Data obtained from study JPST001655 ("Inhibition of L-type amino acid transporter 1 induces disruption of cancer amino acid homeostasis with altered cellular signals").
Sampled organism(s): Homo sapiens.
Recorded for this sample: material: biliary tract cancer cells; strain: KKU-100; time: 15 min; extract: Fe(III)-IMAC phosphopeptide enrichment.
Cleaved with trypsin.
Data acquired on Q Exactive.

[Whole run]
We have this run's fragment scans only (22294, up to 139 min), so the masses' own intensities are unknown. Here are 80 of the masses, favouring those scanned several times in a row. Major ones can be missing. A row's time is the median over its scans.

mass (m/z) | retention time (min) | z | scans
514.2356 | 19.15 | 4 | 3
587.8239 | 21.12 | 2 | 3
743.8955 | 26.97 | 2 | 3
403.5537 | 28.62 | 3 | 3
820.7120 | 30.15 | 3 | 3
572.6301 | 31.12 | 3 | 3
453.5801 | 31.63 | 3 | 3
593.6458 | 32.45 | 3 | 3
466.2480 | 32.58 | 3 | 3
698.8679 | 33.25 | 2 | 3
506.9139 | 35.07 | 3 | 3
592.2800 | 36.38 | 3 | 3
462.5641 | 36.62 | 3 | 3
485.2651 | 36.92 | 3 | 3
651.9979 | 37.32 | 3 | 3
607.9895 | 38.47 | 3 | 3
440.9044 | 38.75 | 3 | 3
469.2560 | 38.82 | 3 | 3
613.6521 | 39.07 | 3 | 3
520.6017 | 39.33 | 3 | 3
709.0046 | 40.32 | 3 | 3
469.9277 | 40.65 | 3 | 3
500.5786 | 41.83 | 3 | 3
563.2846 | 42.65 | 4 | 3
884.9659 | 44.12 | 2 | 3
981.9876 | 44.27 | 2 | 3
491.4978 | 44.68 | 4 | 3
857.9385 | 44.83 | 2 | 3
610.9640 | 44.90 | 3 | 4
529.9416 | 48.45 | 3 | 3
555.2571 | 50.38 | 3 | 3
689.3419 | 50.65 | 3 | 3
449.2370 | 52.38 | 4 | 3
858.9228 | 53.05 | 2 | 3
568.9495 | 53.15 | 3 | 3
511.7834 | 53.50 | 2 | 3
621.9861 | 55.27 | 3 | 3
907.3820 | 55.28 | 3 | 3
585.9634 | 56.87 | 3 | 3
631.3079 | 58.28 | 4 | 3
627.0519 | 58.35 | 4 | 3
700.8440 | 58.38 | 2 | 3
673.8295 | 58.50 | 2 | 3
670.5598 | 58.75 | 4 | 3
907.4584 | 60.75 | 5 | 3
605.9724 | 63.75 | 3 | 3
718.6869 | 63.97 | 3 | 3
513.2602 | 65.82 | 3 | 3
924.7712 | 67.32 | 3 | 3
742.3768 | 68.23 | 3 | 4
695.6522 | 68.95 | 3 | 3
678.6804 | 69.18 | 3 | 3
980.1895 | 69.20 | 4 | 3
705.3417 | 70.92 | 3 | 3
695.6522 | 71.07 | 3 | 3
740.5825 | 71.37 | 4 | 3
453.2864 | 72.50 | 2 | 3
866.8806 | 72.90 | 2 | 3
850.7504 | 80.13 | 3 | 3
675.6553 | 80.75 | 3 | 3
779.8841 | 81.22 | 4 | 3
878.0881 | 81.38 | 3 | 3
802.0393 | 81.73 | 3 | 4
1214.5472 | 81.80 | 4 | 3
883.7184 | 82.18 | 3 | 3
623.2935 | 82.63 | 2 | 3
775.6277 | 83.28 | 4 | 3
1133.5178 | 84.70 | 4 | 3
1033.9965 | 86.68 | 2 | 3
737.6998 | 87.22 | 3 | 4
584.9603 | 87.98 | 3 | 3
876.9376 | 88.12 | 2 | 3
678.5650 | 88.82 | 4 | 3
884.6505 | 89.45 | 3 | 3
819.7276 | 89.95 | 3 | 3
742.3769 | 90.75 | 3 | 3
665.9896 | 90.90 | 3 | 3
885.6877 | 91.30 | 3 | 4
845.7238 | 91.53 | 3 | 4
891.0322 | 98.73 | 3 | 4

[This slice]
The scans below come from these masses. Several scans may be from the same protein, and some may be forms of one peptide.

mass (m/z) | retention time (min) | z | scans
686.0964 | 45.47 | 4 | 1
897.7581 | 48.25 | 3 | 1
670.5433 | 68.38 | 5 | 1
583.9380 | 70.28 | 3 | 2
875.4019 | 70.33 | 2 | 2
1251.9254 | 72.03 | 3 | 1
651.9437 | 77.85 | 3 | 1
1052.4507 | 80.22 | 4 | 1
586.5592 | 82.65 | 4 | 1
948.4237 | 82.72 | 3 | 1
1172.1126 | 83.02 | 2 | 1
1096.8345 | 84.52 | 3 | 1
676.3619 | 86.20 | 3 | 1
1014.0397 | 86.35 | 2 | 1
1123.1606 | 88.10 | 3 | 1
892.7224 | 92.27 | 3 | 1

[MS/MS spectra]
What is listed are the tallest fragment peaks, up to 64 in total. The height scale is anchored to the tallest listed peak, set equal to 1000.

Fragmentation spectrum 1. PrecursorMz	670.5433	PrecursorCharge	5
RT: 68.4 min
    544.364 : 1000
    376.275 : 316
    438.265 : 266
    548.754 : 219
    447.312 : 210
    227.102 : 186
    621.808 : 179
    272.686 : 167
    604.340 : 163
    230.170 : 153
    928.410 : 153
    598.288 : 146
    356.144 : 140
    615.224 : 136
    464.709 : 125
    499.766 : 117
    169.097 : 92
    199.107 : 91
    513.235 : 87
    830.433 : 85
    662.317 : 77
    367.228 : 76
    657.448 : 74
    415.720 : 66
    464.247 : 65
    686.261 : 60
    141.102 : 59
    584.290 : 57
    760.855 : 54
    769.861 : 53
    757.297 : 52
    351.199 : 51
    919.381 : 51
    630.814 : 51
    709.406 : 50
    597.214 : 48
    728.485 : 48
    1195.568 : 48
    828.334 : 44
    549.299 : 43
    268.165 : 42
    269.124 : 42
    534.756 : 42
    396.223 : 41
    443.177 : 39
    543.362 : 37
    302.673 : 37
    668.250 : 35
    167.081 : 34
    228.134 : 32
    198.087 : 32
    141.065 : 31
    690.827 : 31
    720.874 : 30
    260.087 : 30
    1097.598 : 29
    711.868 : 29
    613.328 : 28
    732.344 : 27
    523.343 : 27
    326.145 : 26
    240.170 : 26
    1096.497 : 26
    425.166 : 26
Best match: (tmt)-HAPS(ph)PEPAVQGTGVAGVPEESGDAAAIPAK(tmt), 99%
Ion assignments: 544.364: y3, 376.275: y1, 438.265: b2, 548.754: b8^2, 447.312: y2, 227.102: internal-PE, 272.686: y3^2, 604.340: b4-98, 230.170: tag ion, 928.410: b6, 598.288: b9^2, 356.144: internal-PEE, 615.224: internal-PEESGD, 464.709: b6^2, 499.766: b8-98^2, 169.097: internal-AP, 199.107: internal-PE-28, 513.235: b7^2, 830.433: b6-98, 662.317: b10^2, 367.228: b1, 657.448: y4, 415.720: b6-98^2, 464.247: b7-98^2, 141.102: internal-AP-28, 760.855: b13-18^2, 769.861: b13^2, 351.199: b5-98^2, 728.485: y5, 1195.568: b9, 549.299: b9-98^2, 268.165: b3^2, 396.223: internal-PAVQ, 443.177: internal-PEES, 302.673: b4-98^2, 228.134: internal-VQ, 690.827: b11^2, 720.874: b13-98^2, 260.087: internal-SGD, 1097.598: b9-98, 613.328: b10-98^2, 732.344: b12-18^2, 1096.497: b8

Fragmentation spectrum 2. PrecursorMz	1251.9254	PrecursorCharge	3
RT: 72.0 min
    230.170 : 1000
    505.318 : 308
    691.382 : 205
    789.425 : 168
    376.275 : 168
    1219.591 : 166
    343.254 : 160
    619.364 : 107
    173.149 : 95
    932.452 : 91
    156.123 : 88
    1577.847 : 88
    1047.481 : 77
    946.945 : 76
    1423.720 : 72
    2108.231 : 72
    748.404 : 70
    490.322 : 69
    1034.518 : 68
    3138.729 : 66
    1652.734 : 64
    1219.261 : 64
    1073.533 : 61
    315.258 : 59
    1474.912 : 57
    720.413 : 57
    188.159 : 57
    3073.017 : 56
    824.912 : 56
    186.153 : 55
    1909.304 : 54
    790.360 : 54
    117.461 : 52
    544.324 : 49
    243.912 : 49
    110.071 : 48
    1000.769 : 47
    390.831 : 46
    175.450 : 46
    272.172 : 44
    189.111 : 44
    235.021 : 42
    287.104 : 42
Best match: (tmt)-LFEES(ph)DDK(tmt)EDEDADGK(tmt)EVEDADEK(tmt), 99%
Ion assignments: 230.170: tag ion, 505.318: y2, 691.382: y4, 789.425: y10^2, 376.275: y1, 1219.591: precursor-98^3 iso1, 343.254: b1, 619.364: b3, 932.452: b6-98, 1577.847: y10, 1047.481: b7-98, 946.945: b12-98^2, 748.404: b4, 490.322: b2, 1034.518: y7, 1219.261: precursor-98^3, 315.258: a1, 720.413: a4, 824.912: b10-98^2

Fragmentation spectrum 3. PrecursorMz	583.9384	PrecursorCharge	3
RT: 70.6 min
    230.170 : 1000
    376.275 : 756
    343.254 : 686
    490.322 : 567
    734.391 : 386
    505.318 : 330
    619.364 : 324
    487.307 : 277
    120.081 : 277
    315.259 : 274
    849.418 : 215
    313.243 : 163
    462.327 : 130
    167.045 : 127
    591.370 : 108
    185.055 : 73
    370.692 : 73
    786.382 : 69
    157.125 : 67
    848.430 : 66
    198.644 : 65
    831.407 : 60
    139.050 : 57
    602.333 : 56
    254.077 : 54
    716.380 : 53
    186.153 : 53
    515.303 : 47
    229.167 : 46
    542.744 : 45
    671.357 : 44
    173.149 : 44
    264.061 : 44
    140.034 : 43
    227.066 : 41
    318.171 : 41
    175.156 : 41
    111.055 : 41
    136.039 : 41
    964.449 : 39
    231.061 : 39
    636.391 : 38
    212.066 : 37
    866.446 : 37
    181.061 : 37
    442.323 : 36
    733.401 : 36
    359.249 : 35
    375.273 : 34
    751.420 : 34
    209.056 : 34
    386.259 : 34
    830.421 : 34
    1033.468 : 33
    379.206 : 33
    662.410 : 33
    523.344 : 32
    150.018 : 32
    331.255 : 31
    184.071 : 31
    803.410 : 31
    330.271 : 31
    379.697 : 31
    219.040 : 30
Best match: (tmt)-LFEDDDS(ph)NEK(tmt), 99%
Ion assignments: 230.170: tag ion, 376.275: y1, 343.254: b1, 490.322: b2, 734.391: b4, 505.318: y2, 619.364: b3, 487.307: y2-18, 120.081: F immonium, 315.259: a1, 849.418: b5, 462.327: a2, 591.370: a3, 831.407: b5-18, 602.333: y3-17, 716.380: b4-18, 964.449: b6, 231.061: internal-DD, 359.249: y1-17, 1033.468: b7-98, 803.410: y5-98

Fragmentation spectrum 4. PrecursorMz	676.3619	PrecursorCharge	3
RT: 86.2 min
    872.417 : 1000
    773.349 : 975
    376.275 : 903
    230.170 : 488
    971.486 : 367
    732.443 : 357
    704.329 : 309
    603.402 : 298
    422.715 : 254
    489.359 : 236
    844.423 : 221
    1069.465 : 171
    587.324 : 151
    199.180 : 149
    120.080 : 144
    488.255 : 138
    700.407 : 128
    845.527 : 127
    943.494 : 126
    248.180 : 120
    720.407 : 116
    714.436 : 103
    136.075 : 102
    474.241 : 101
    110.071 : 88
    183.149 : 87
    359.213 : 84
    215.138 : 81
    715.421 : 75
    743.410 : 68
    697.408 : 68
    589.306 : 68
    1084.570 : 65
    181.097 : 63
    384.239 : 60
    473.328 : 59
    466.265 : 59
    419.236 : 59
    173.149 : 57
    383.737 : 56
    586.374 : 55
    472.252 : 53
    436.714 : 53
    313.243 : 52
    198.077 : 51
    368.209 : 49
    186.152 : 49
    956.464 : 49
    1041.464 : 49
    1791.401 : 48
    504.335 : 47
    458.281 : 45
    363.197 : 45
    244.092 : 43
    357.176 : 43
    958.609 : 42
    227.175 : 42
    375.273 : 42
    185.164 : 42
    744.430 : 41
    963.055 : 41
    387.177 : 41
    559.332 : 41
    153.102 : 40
Best match: (tmt)-EETDS(ph)VVLIENLK(tmt), 99%
Ion assignments: 872.417: b6-98, 773.349: b5-98, 376.275: y1, 230.170: tag ion, 971.486: b7-98, 732.443: y4, 704.329: b4, 603.402: y3, 489.359: y2, 1069.465: b7, 199.180: internal-LI-28, 488.255: b2, 845.527: y5, 714.436: y4-18, 359.213: b1, 715.421: y4-17, 589.306: b3, 1084.570: b8-98, 586.374: y3-17, 1041.464: a7, 244.092: internal-EN, 357.176: internal-IEN, 958.609: y6, 227.175: internal-LI

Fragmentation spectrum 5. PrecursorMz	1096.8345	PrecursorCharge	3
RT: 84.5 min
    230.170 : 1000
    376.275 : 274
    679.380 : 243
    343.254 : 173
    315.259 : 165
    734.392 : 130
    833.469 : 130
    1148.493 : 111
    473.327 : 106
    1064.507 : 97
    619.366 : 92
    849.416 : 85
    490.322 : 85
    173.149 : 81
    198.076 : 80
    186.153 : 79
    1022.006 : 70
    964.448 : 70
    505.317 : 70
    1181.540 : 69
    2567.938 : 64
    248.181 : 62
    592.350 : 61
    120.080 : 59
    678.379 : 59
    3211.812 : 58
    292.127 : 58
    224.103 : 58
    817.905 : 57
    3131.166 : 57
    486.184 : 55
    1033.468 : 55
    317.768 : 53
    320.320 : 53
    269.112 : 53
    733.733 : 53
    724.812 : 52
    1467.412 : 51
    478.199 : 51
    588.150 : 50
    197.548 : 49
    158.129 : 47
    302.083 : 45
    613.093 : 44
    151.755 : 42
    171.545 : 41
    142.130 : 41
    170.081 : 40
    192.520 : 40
Relative to scan 3, the neutral mass is about 1538.69 Da heavier. Recurring here: scan 3's b1, b2, b3, b4, b5, b6, y1 and y2.
Best match: (tmt)-LFEDDDS(ph)N(deam)EK(tmt)LFDEEEDSSEK(tmt), 85%
Ion assignments: 230.170: tag ion, 376.275: y1, 679.380: y4, 343.254: b1, 315.259: a1, 734.392: b4, 1148.493: b8-98, 619.366: b3, 849.416: b5, 490.322: b2, 1022.006: y13^2, 964.448: b6, 505.317: y2, 1181.540: y8, 592.350: y3, 120.080: F immonium, 817.905: b10-98^2, 1033.468: b7-98

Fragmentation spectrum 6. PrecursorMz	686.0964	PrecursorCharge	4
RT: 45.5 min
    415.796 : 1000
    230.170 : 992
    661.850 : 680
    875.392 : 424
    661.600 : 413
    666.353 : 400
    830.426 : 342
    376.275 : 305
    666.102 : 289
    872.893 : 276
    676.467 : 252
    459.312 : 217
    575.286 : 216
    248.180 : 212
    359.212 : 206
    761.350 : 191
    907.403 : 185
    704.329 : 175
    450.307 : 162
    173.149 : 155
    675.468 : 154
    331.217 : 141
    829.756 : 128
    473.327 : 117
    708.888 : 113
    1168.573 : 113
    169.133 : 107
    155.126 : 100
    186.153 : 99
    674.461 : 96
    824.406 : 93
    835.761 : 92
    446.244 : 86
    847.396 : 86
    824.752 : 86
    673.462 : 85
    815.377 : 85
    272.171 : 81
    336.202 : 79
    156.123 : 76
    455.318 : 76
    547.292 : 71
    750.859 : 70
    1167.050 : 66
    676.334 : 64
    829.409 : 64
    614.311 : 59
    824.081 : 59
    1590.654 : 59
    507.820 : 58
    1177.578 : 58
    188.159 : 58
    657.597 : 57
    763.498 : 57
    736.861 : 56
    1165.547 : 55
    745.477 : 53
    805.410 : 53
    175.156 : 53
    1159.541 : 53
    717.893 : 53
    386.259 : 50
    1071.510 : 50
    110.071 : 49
Best match: (tmt)-ESEEGNPVRGSEEDS(ph)PK(tmt)K(tmt), 99%
Ion assignments: 415.796: y3^2, 230.170: tag ion, 661.850: precursor-98^4 iso1, 875.392: b6, 661.600: precursor-98^4, 376.275: y1, 872.893: b14^2, 575.286: b3, 359.212: b1, 761.350: b5, 907.403: b15-98^2, 704.329: b4, 450.307: y4-98^2, 331.217: a1, 708.888: y9-98^2, 446.244: b2, 847.396: a6, 815.377: b13^2, 455.318: internal-PK(tmt), 547.292: a3, 750.859: b12^2, 676.334: a4, 614.311: b9^2, 507.820: y5-98^2, 1071.510: b8

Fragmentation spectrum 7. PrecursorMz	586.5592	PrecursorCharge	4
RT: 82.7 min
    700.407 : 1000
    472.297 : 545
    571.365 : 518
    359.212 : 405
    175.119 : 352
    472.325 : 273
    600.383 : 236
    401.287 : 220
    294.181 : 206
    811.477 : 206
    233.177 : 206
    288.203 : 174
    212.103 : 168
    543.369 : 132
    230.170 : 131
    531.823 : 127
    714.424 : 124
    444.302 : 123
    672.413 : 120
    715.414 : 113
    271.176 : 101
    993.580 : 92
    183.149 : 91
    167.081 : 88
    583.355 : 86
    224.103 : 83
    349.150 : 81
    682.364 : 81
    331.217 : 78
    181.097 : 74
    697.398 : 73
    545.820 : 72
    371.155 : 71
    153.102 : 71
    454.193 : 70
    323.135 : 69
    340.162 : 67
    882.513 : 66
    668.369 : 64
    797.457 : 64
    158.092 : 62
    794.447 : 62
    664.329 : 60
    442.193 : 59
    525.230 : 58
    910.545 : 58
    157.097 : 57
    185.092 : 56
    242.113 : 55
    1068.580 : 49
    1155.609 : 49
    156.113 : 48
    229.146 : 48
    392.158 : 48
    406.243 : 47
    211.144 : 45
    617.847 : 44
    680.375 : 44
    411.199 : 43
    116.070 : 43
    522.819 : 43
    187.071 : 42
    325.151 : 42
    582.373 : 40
Best match: (tmt)-ELVEPLT(ph)PSGEAPNQALLR, 95%
Ion assignments: 700.407: b4, 472.297: b2, 571.365: b3, 359.212: b1, 175.119: y1, 472.325: y4, 600.383: y5, 401.287: y3, 811.477: y7, 288.203: y2, 212.103: internal-PN, 543.369: a3, 230.170: tag ion, 714.424: y6, 444.302: a2, 672.413: a4, 271.176: y2-17, 993.580: b7-98, 183.149: internal-PL-28, 167.081: internal-PS-18, 583.355: y5-17, 224.103: internal-PSG-18, 331.217: a1, 697.398: y6-17, 371.155: internal-PSGE, 340.162: internal-PNQ, 882.513: y8, 797.457: b5, 158.092: y1-17, 794.447: y7-17, 442.193: internal-PSGEA, 910.545: b6, 157.097: internal-PS-28, 185.092: internal-PS, 242.113: internal-PSG, 1068.580: y10, 1155.609: y11, 392.158: internal-PLT(ph), 406.243: y7^2, 211.144: internal-PL, 411.199: internal-APNQ, 187.071: internal-GE

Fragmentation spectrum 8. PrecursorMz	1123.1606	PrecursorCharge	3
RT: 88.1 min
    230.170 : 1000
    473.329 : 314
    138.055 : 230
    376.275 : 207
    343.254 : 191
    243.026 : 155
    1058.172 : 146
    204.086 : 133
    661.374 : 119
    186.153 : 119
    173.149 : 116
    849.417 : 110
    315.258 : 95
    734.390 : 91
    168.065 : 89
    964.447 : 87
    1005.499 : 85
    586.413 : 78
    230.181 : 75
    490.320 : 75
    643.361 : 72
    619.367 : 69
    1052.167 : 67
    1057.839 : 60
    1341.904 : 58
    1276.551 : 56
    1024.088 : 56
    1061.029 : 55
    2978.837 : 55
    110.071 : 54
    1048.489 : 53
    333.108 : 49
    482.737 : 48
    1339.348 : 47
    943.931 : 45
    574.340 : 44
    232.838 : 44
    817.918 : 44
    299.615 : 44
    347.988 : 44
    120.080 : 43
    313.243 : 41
Compared with scan 5, this peptide measures about 78.98 Da heavier. The peaks in common include that scan's b1, b2, b3, b4, b5, b6 and y1.
Best match: (tmt)-LFEDDDS(ph)NEK(tmt)LFDEEEDSS(ph)EK(tmt), 75%; else (tmt)-LFEDDDS(ph)NEK(tmt)LFDEEEDS(ph)SEK(tmt), 20%
These differ only in where the modification sits.
Ion assignments for the first candidate: 230.170: tag ion, 376.275: y1, 343.254: b1, 661.374: y4-98, 849.417: b5, 315.258: a1, 734.390: b4, 964.447: b6, 490.320: b2, 619.367: b3, 1276.551: b9-98, 574.340: y3-98, 120.080: F immonium

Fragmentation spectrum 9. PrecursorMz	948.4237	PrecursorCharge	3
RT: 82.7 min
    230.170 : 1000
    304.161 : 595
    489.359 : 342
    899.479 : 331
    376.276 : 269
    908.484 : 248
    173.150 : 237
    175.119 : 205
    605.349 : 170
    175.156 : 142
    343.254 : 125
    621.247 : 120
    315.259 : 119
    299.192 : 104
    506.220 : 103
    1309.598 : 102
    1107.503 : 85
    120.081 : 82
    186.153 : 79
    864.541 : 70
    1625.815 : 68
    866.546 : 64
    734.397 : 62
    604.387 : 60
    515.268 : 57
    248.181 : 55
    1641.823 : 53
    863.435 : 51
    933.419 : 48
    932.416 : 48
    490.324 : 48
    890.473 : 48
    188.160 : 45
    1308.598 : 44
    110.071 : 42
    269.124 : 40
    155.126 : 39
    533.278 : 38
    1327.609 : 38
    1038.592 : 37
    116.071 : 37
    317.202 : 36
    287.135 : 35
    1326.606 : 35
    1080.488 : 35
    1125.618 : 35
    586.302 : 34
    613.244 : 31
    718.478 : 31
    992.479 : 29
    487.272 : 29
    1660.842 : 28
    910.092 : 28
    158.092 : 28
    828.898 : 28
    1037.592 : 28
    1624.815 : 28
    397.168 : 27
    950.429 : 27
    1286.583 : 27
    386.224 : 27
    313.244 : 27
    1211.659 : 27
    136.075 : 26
Best match: (tmt)-LFDEEEDS(ph)SEK(tmt)LFDDSDER, 55%; else (tmt)-LFDEEEDSS(ph)EK(tmt)LFDDSDER, 45%
These differ only in where the modification sits.
Ion assignments for the first candidate: 230.170: tag ion, 304.161: y2, 175.119: y1, 605.349: b3, 343.254: b1, 621.247: y5, 315.259: a1, 506.220: y4, 1107.503: b7, 120.081: F immonium, 734.397: b4, 863.435: b5, 490.324: b2, 287.135: y2-17, 992.479: b6, 158.092: y1-17

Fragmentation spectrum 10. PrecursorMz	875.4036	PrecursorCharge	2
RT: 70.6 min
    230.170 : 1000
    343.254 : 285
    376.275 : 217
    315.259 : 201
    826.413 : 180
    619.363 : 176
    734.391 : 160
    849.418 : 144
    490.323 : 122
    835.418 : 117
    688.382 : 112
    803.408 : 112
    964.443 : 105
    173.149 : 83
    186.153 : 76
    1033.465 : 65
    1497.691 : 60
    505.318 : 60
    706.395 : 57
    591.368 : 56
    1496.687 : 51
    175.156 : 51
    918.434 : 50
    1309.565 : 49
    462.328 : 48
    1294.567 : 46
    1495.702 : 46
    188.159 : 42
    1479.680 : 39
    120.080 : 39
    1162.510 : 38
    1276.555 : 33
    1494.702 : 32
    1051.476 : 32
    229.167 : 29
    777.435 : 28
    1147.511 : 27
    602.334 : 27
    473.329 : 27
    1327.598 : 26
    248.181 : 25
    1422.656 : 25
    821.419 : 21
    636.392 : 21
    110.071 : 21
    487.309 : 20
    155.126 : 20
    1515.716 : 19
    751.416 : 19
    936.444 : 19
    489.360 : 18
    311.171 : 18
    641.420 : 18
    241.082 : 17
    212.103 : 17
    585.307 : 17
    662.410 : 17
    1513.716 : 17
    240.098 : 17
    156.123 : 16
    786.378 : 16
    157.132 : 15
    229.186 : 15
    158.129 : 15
The same neutral mass as scan 3, at another charge and at about the same time. Shared peaks include that scan's b1, b2, b3, b4, b5, b6, y1 and y2.
Best match: (tmt)-LFEDDDS(ph)NEK(tmt), 99%
Ion assignments: 230.170: tag ion, 343.254: b1, 376.275: y1, 315.259: a1, 826.413: precursor-98^2, 619.363: b3, 734.391: b4, 849.418: b5, 490.323: b2, 688.382: y4-98, 803.408: y5-98, 964.443: b6, 1033.465: b7-98, 505.318: y2, 706.395: a4, 591.368: a3, 918.434: y6-98, 1309.565: y9-98, 462.328: a2, 120.080: F immonium, 1162.510: y8-98, 1276.555: b9-98, 1147.511: b8-98, 602.334: y3-17, 821.419: a5, 487.309: y2-18, 936.444: a6

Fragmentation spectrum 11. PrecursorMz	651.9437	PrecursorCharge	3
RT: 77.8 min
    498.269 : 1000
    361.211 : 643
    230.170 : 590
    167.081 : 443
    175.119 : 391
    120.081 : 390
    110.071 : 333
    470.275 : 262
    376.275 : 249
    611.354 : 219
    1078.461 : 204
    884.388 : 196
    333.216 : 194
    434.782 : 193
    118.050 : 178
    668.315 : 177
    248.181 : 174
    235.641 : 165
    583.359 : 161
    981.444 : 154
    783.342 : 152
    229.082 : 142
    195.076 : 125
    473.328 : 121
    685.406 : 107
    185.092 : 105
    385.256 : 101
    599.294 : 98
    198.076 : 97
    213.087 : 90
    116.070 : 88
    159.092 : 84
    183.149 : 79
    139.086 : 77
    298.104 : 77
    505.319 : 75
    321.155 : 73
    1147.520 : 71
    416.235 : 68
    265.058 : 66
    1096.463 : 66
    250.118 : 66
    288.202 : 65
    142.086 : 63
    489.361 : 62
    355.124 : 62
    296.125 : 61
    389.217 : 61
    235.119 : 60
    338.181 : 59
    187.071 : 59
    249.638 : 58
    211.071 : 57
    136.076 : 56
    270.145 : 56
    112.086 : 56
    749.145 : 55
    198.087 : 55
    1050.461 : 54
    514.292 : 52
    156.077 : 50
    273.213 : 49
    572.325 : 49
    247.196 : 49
Best match: (tmt)-MHLPS(ph)PTDS(ph)NFYR, 99%
Ion assignments: 498.269: b2, 361.211: b1, 230.170: tag ion, 175.119: y1, 120.081: F immonium, 110.071: H immonium, 470.275: a2, 611.354: b3, 884.388: y7-98, 333.216: a1, 668.315: y5-98, 583.359: a3, 981.444: y8-98, 783.342: y6-98, 599.294: y4, 321.155: y2-17, 265.058: internal-PS(ph), 389.217: b5-98^2, 338.181: y2, 249.638: b2^2, 136.076: Y immonium, 112.086: R-17 immonium

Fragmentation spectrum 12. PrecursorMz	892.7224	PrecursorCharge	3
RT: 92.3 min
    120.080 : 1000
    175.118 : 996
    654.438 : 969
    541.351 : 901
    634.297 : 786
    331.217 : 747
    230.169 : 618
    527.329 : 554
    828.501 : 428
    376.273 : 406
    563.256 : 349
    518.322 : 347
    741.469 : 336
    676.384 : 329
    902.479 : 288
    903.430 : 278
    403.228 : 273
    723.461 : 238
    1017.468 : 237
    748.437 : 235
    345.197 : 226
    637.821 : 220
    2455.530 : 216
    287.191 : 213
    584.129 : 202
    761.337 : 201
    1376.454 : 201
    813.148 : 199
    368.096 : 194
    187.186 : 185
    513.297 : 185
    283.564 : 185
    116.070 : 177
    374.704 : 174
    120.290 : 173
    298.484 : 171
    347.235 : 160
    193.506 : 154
Best match: (tmt)-TPLLSSLS(ph)ATS(ph)NNS(ph)TVAC(cam)IDR, 25%; else (tmt)-TPLLSSLS(ph)ATS(ph)NNST(ph)VAC(cam)IDR, 20%; else (tmt)-TPLLSSLS(ph)AT(ph)SNNS(ph)TVAC(cam)IDR, 20%; else (tmt)-TPLLSSLS(ph)AT(ph)SNNST(ph)VAC(cam)IDR, 15%
These differ only in where the modification sits.
Ion assignments for the first candidate: 175.118: y1, 654.438: b4, 541.351: b3, 634.297: y5, 331.217: b1, 230.169: tag ion, 828.501: b6, 563.256: y4, 741.469: b5, 903.430: y8-98, 403.228: y3, 723.461: b5-18, 1017.468: y9-98

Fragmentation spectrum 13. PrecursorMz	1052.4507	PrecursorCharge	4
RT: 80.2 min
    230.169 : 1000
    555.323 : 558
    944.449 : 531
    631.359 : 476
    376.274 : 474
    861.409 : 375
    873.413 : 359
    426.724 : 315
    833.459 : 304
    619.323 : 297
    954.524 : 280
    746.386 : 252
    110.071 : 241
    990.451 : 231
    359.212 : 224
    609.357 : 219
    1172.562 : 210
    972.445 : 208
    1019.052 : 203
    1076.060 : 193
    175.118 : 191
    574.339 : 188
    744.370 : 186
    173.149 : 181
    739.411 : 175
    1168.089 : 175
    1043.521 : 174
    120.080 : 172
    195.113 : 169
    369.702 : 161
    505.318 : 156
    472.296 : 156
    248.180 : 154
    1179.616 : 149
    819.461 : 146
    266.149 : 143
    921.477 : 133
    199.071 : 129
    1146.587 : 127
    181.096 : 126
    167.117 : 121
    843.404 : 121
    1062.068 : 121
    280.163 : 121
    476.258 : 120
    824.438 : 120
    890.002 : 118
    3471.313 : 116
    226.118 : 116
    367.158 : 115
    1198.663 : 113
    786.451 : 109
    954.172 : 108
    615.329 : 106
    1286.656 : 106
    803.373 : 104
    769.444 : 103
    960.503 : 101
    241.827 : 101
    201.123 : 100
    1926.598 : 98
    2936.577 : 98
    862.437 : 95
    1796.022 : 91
Best match: (tmt)-ELHENVLDK(tmt)ELEENDS(ph)ENS(ph)EFEDDGS(ph)EK(tmt), 95%
Ion assignments: 230.169: tag ion, 631.359: y4-98, 376.274: y1, 861.409: y6-98, 426.724: b5^2, 833.459: b10^2, 954.524: b12^2, 746.386: y5-98, 110.071: H immonium, 990.451: y7-98, 359.212: b1, 609.357: b3, 1019.052: b13^2, 1076.060: b14^2, 574.339: y3-98, 1168.089: b16-98^2, 120.080: F immonium, 369.702: b4^2, 505.318: y2, 472.296: b2, 1179.616: b8, 476.258: b6^2, 890.002: b11^2

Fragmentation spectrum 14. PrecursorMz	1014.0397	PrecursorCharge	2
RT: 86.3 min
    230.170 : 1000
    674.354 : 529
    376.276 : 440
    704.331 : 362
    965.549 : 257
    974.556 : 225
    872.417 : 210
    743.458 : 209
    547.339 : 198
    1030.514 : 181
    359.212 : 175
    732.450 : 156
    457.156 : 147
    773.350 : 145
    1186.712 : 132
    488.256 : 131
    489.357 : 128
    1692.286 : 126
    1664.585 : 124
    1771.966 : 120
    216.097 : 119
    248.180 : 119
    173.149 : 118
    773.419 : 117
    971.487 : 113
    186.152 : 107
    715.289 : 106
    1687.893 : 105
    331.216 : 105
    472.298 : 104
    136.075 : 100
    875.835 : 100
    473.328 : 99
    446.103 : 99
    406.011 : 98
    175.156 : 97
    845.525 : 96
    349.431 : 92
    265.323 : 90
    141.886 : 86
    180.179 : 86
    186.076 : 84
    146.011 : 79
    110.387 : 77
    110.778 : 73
Same neutral mass as scan 4, in a different charge state and at about the same time. The peaks in common include that scan's b1, b2, b4, y1, y2, y4 and y5.
Best match: (tmt)-EETDS(ph)VVLIENLK(tmt), 98%
Ion assignments: 230.170: tag ion, 376.276: y1, 704.331: b4, 872.417: b6-98, 359.212: b1, 732.450: y4, 773.350: b5-98, 488.256: b2, 489.357: y2, 971.487: b7-98, 331.216: a1, 845.525: y5

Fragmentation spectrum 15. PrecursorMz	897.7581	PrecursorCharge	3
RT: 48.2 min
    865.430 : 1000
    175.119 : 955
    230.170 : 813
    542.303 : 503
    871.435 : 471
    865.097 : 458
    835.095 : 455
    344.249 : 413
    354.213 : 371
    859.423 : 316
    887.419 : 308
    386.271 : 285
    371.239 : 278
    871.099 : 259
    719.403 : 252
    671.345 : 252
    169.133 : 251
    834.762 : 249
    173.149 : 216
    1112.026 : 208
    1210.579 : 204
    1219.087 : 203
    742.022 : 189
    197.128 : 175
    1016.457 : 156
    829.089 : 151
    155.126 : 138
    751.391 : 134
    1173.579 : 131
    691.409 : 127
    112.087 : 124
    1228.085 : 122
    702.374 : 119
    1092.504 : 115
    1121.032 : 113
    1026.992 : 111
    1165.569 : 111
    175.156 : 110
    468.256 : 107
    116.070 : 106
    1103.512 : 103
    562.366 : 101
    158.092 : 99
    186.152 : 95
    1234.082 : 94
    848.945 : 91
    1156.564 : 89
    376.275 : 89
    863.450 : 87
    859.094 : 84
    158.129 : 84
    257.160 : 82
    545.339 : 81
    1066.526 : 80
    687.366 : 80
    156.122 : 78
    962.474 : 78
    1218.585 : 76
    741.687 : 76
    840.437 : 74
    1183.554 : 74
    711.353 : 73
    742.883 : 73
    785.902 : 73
Best match: (tmt)-RGFEGSC(cam)S(ph)QK(tmt)ESEEGNPVR, 98%
Ion assignments: 865.430: precursor-98^3 iso1, 175.119: y1, 230.170: tag ion, 542.303: y5, 865.097: precursor-98^3, 354.213: y3-17, 887.419: y8, 386.271: b1, 371.239: y3, 719.403: b4, 671.345: y6, 1112.026: b16-98^2, 1016.457: y9, 751.391: y11^2, 691.409: a4, 112.087: R-17 immonium, 702.374: b4-17, 1092.504: b8-98, 468.256: y4-17, 562.366: a3, 158.092: y1-17, 863.450: b6, 257.160: y2-17, 687.366: y10^2, 742.883: y11-17^2, 785.902: y12-98^2

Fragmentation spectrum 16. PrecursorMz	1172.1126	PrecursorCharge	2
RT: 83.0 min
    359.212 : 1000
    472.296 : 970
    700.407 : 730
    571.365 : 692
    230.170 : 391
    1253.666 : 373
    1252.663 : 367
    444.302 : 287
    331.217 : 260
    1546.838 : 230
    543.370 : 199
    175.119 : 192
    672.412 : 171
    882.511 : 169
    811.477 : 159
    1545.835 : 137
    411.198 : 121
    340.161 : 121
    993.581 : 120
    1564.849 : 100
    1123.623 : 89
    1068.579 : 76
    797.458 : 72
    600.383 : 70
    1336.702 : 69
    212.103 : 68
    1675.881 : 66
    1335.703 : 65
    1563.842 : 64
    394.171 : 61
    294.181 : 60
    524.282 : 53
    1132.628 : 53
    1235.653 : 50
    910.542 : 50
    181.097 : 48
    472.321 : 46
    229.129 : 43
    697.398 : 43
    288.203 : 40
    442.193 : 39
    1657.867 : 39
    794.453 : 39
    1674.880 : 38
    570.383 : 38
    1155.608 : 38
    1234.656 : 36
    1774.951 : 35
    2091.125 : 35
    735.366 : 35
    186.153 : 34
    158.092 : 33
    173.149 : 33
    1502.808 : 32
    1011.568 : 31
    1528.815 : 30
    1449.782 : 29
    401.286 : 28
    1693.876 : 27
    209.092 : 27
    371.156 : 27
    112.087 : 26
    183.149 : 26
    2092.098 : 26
Same neutral mass as scan 7, at another charge and at about the same time. Shared peaks include that scan's y2, y3, y4, y5, y7, y8, y10 and y11.
Best match: (tmt)-ELVEPLT(ph)PSGEAPNQALLR, 99%
Ion assignments: 359.212: b1, 472.296: b2, 700.407: b4, 571.365: b3, 230.170: tag ion, 1253.666: y12 iso1, 1252.663: y12, 444.302: a2, 331.217: a1, 1546.838: y15-98 iso1, 543.370: a3, 175.119: y1, 672.412: a4, 882.511: y8, 811.477: y7, 1545.835: y15-98, 411.198: internal-APNQ, 340.161: internal-PNQ, 993.581: b7-98, 1068.579: y10, 797.458: b5, 600.383: y5, 1336.702: y13-98 iso1, 212.103: internal-PN, 1675.881: y16-98 iso1, 1335.703: y13-98, 524.282: internal-PNQAL, 1235.653: y12-18 iso1, 910.542: b6, 472.321: y4, 697.398: y6-17, 288.203: y2, 442.193: internal-PSGEA, 794.453: y7-17, 1674.880: y16-98, 1155.608: y11, 1234.656: y12-18, 158.092: y1-17, 401.286: y3, 371.156: internal-PSGE, 112.087: R-17 immonium

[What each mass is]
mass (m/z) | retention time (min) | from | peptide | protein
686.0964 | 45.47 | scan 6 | (tmt)-ESEEGNPVRGSEEDS(ph)PK(tmt)K(tmt) | HTATSF1
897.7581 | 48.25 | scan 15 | (tmt)-RGFEGSC(cam)S(ph)QK(tmt)ESEEGNPVR | HTATSF1
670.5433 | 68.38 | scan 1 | (tmt)-HAPS(ph)PEPAVQGTGVAGVPEESGDAAAIPAK(tmt) | UNG
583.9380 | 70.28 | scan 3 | (tmt)-LFEDDDS(ph)NEK(tmt) | HTATSF1
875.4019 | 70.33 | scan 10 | (tmt)-LFEDDDS(ph)NEK(tmt) | HTATSF1
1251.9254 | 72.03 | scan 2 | (tmt)-LFEES(ph)DDK(tmt)EDEDADGK(tmt)EVEDADEK(tmt) | HTATSF1
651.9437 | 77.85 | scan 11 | (tmt)-MHLPS(ph)PTDS(ph)NFYR | EGFR
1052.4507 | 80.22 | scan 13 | (tmt)-ELHENVLDK(tmt)ELEENDS(ph)ENS(ph)EFEDDGS(ph)EK(tmt) | HTATSF1
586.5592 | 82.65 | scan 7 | (tmt)-ELVEPLT(ph)PSGEAPNQALLR | EGFR
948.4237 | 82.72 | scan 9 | (tmt)-LFDEEEDS(ph)SEK(tmt)LFDDSDER (site uncertain) | HTATSF1
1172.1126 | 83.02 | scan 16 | (tmt)-ELVEPLT(ph)PSGEAPNQALLR | EGFR
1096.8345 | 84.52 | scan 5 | (tmt)-LFEDDDS(ph)N(deam)EK(tmt)LFDEEEDSSEK(tmt) | HTATSF1
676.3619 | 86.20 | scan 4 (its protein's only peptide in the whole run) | (tmt)-EETDS(ph)VVLIENLK(tmt) | IL13RA1 (rests on one peptide)
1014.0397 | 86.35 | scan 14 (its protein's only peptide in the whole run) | (tmt)-EETDS(ph)VVLIENLK(tmt) | IL13RA1 (rests on one peptide)
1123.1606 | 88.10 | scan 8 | (tmt)-LFEDDDS(ph)NEK(tmt)LFDEEEDSS(ph)EK(tmt) (site uncertain) | HTATSF1
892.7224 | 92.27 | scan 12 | (tmt)-TPLLSSLS(ph)ATS(ph)NNS(ph)TVAC(cam)IDR (site uncertain) | EGFR

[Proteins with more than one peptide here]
- Scans 2, 3, 5, 6, 8, 9, 10, 13 and 15: 7 peptides of 17S U2 SnRNP complex component HTATSF1 (HTATSF1, O43719). These scans cover residues 474-501, 582-609 and 672-724 of its 755 residues.
- Scans 7, 11, 12 and 16: 3 peptides of Epidermal growth factor receptor (EGFR, P00533). These scans cover residues 687-705, 987-999 and 1032-1052 of its 1210 residues.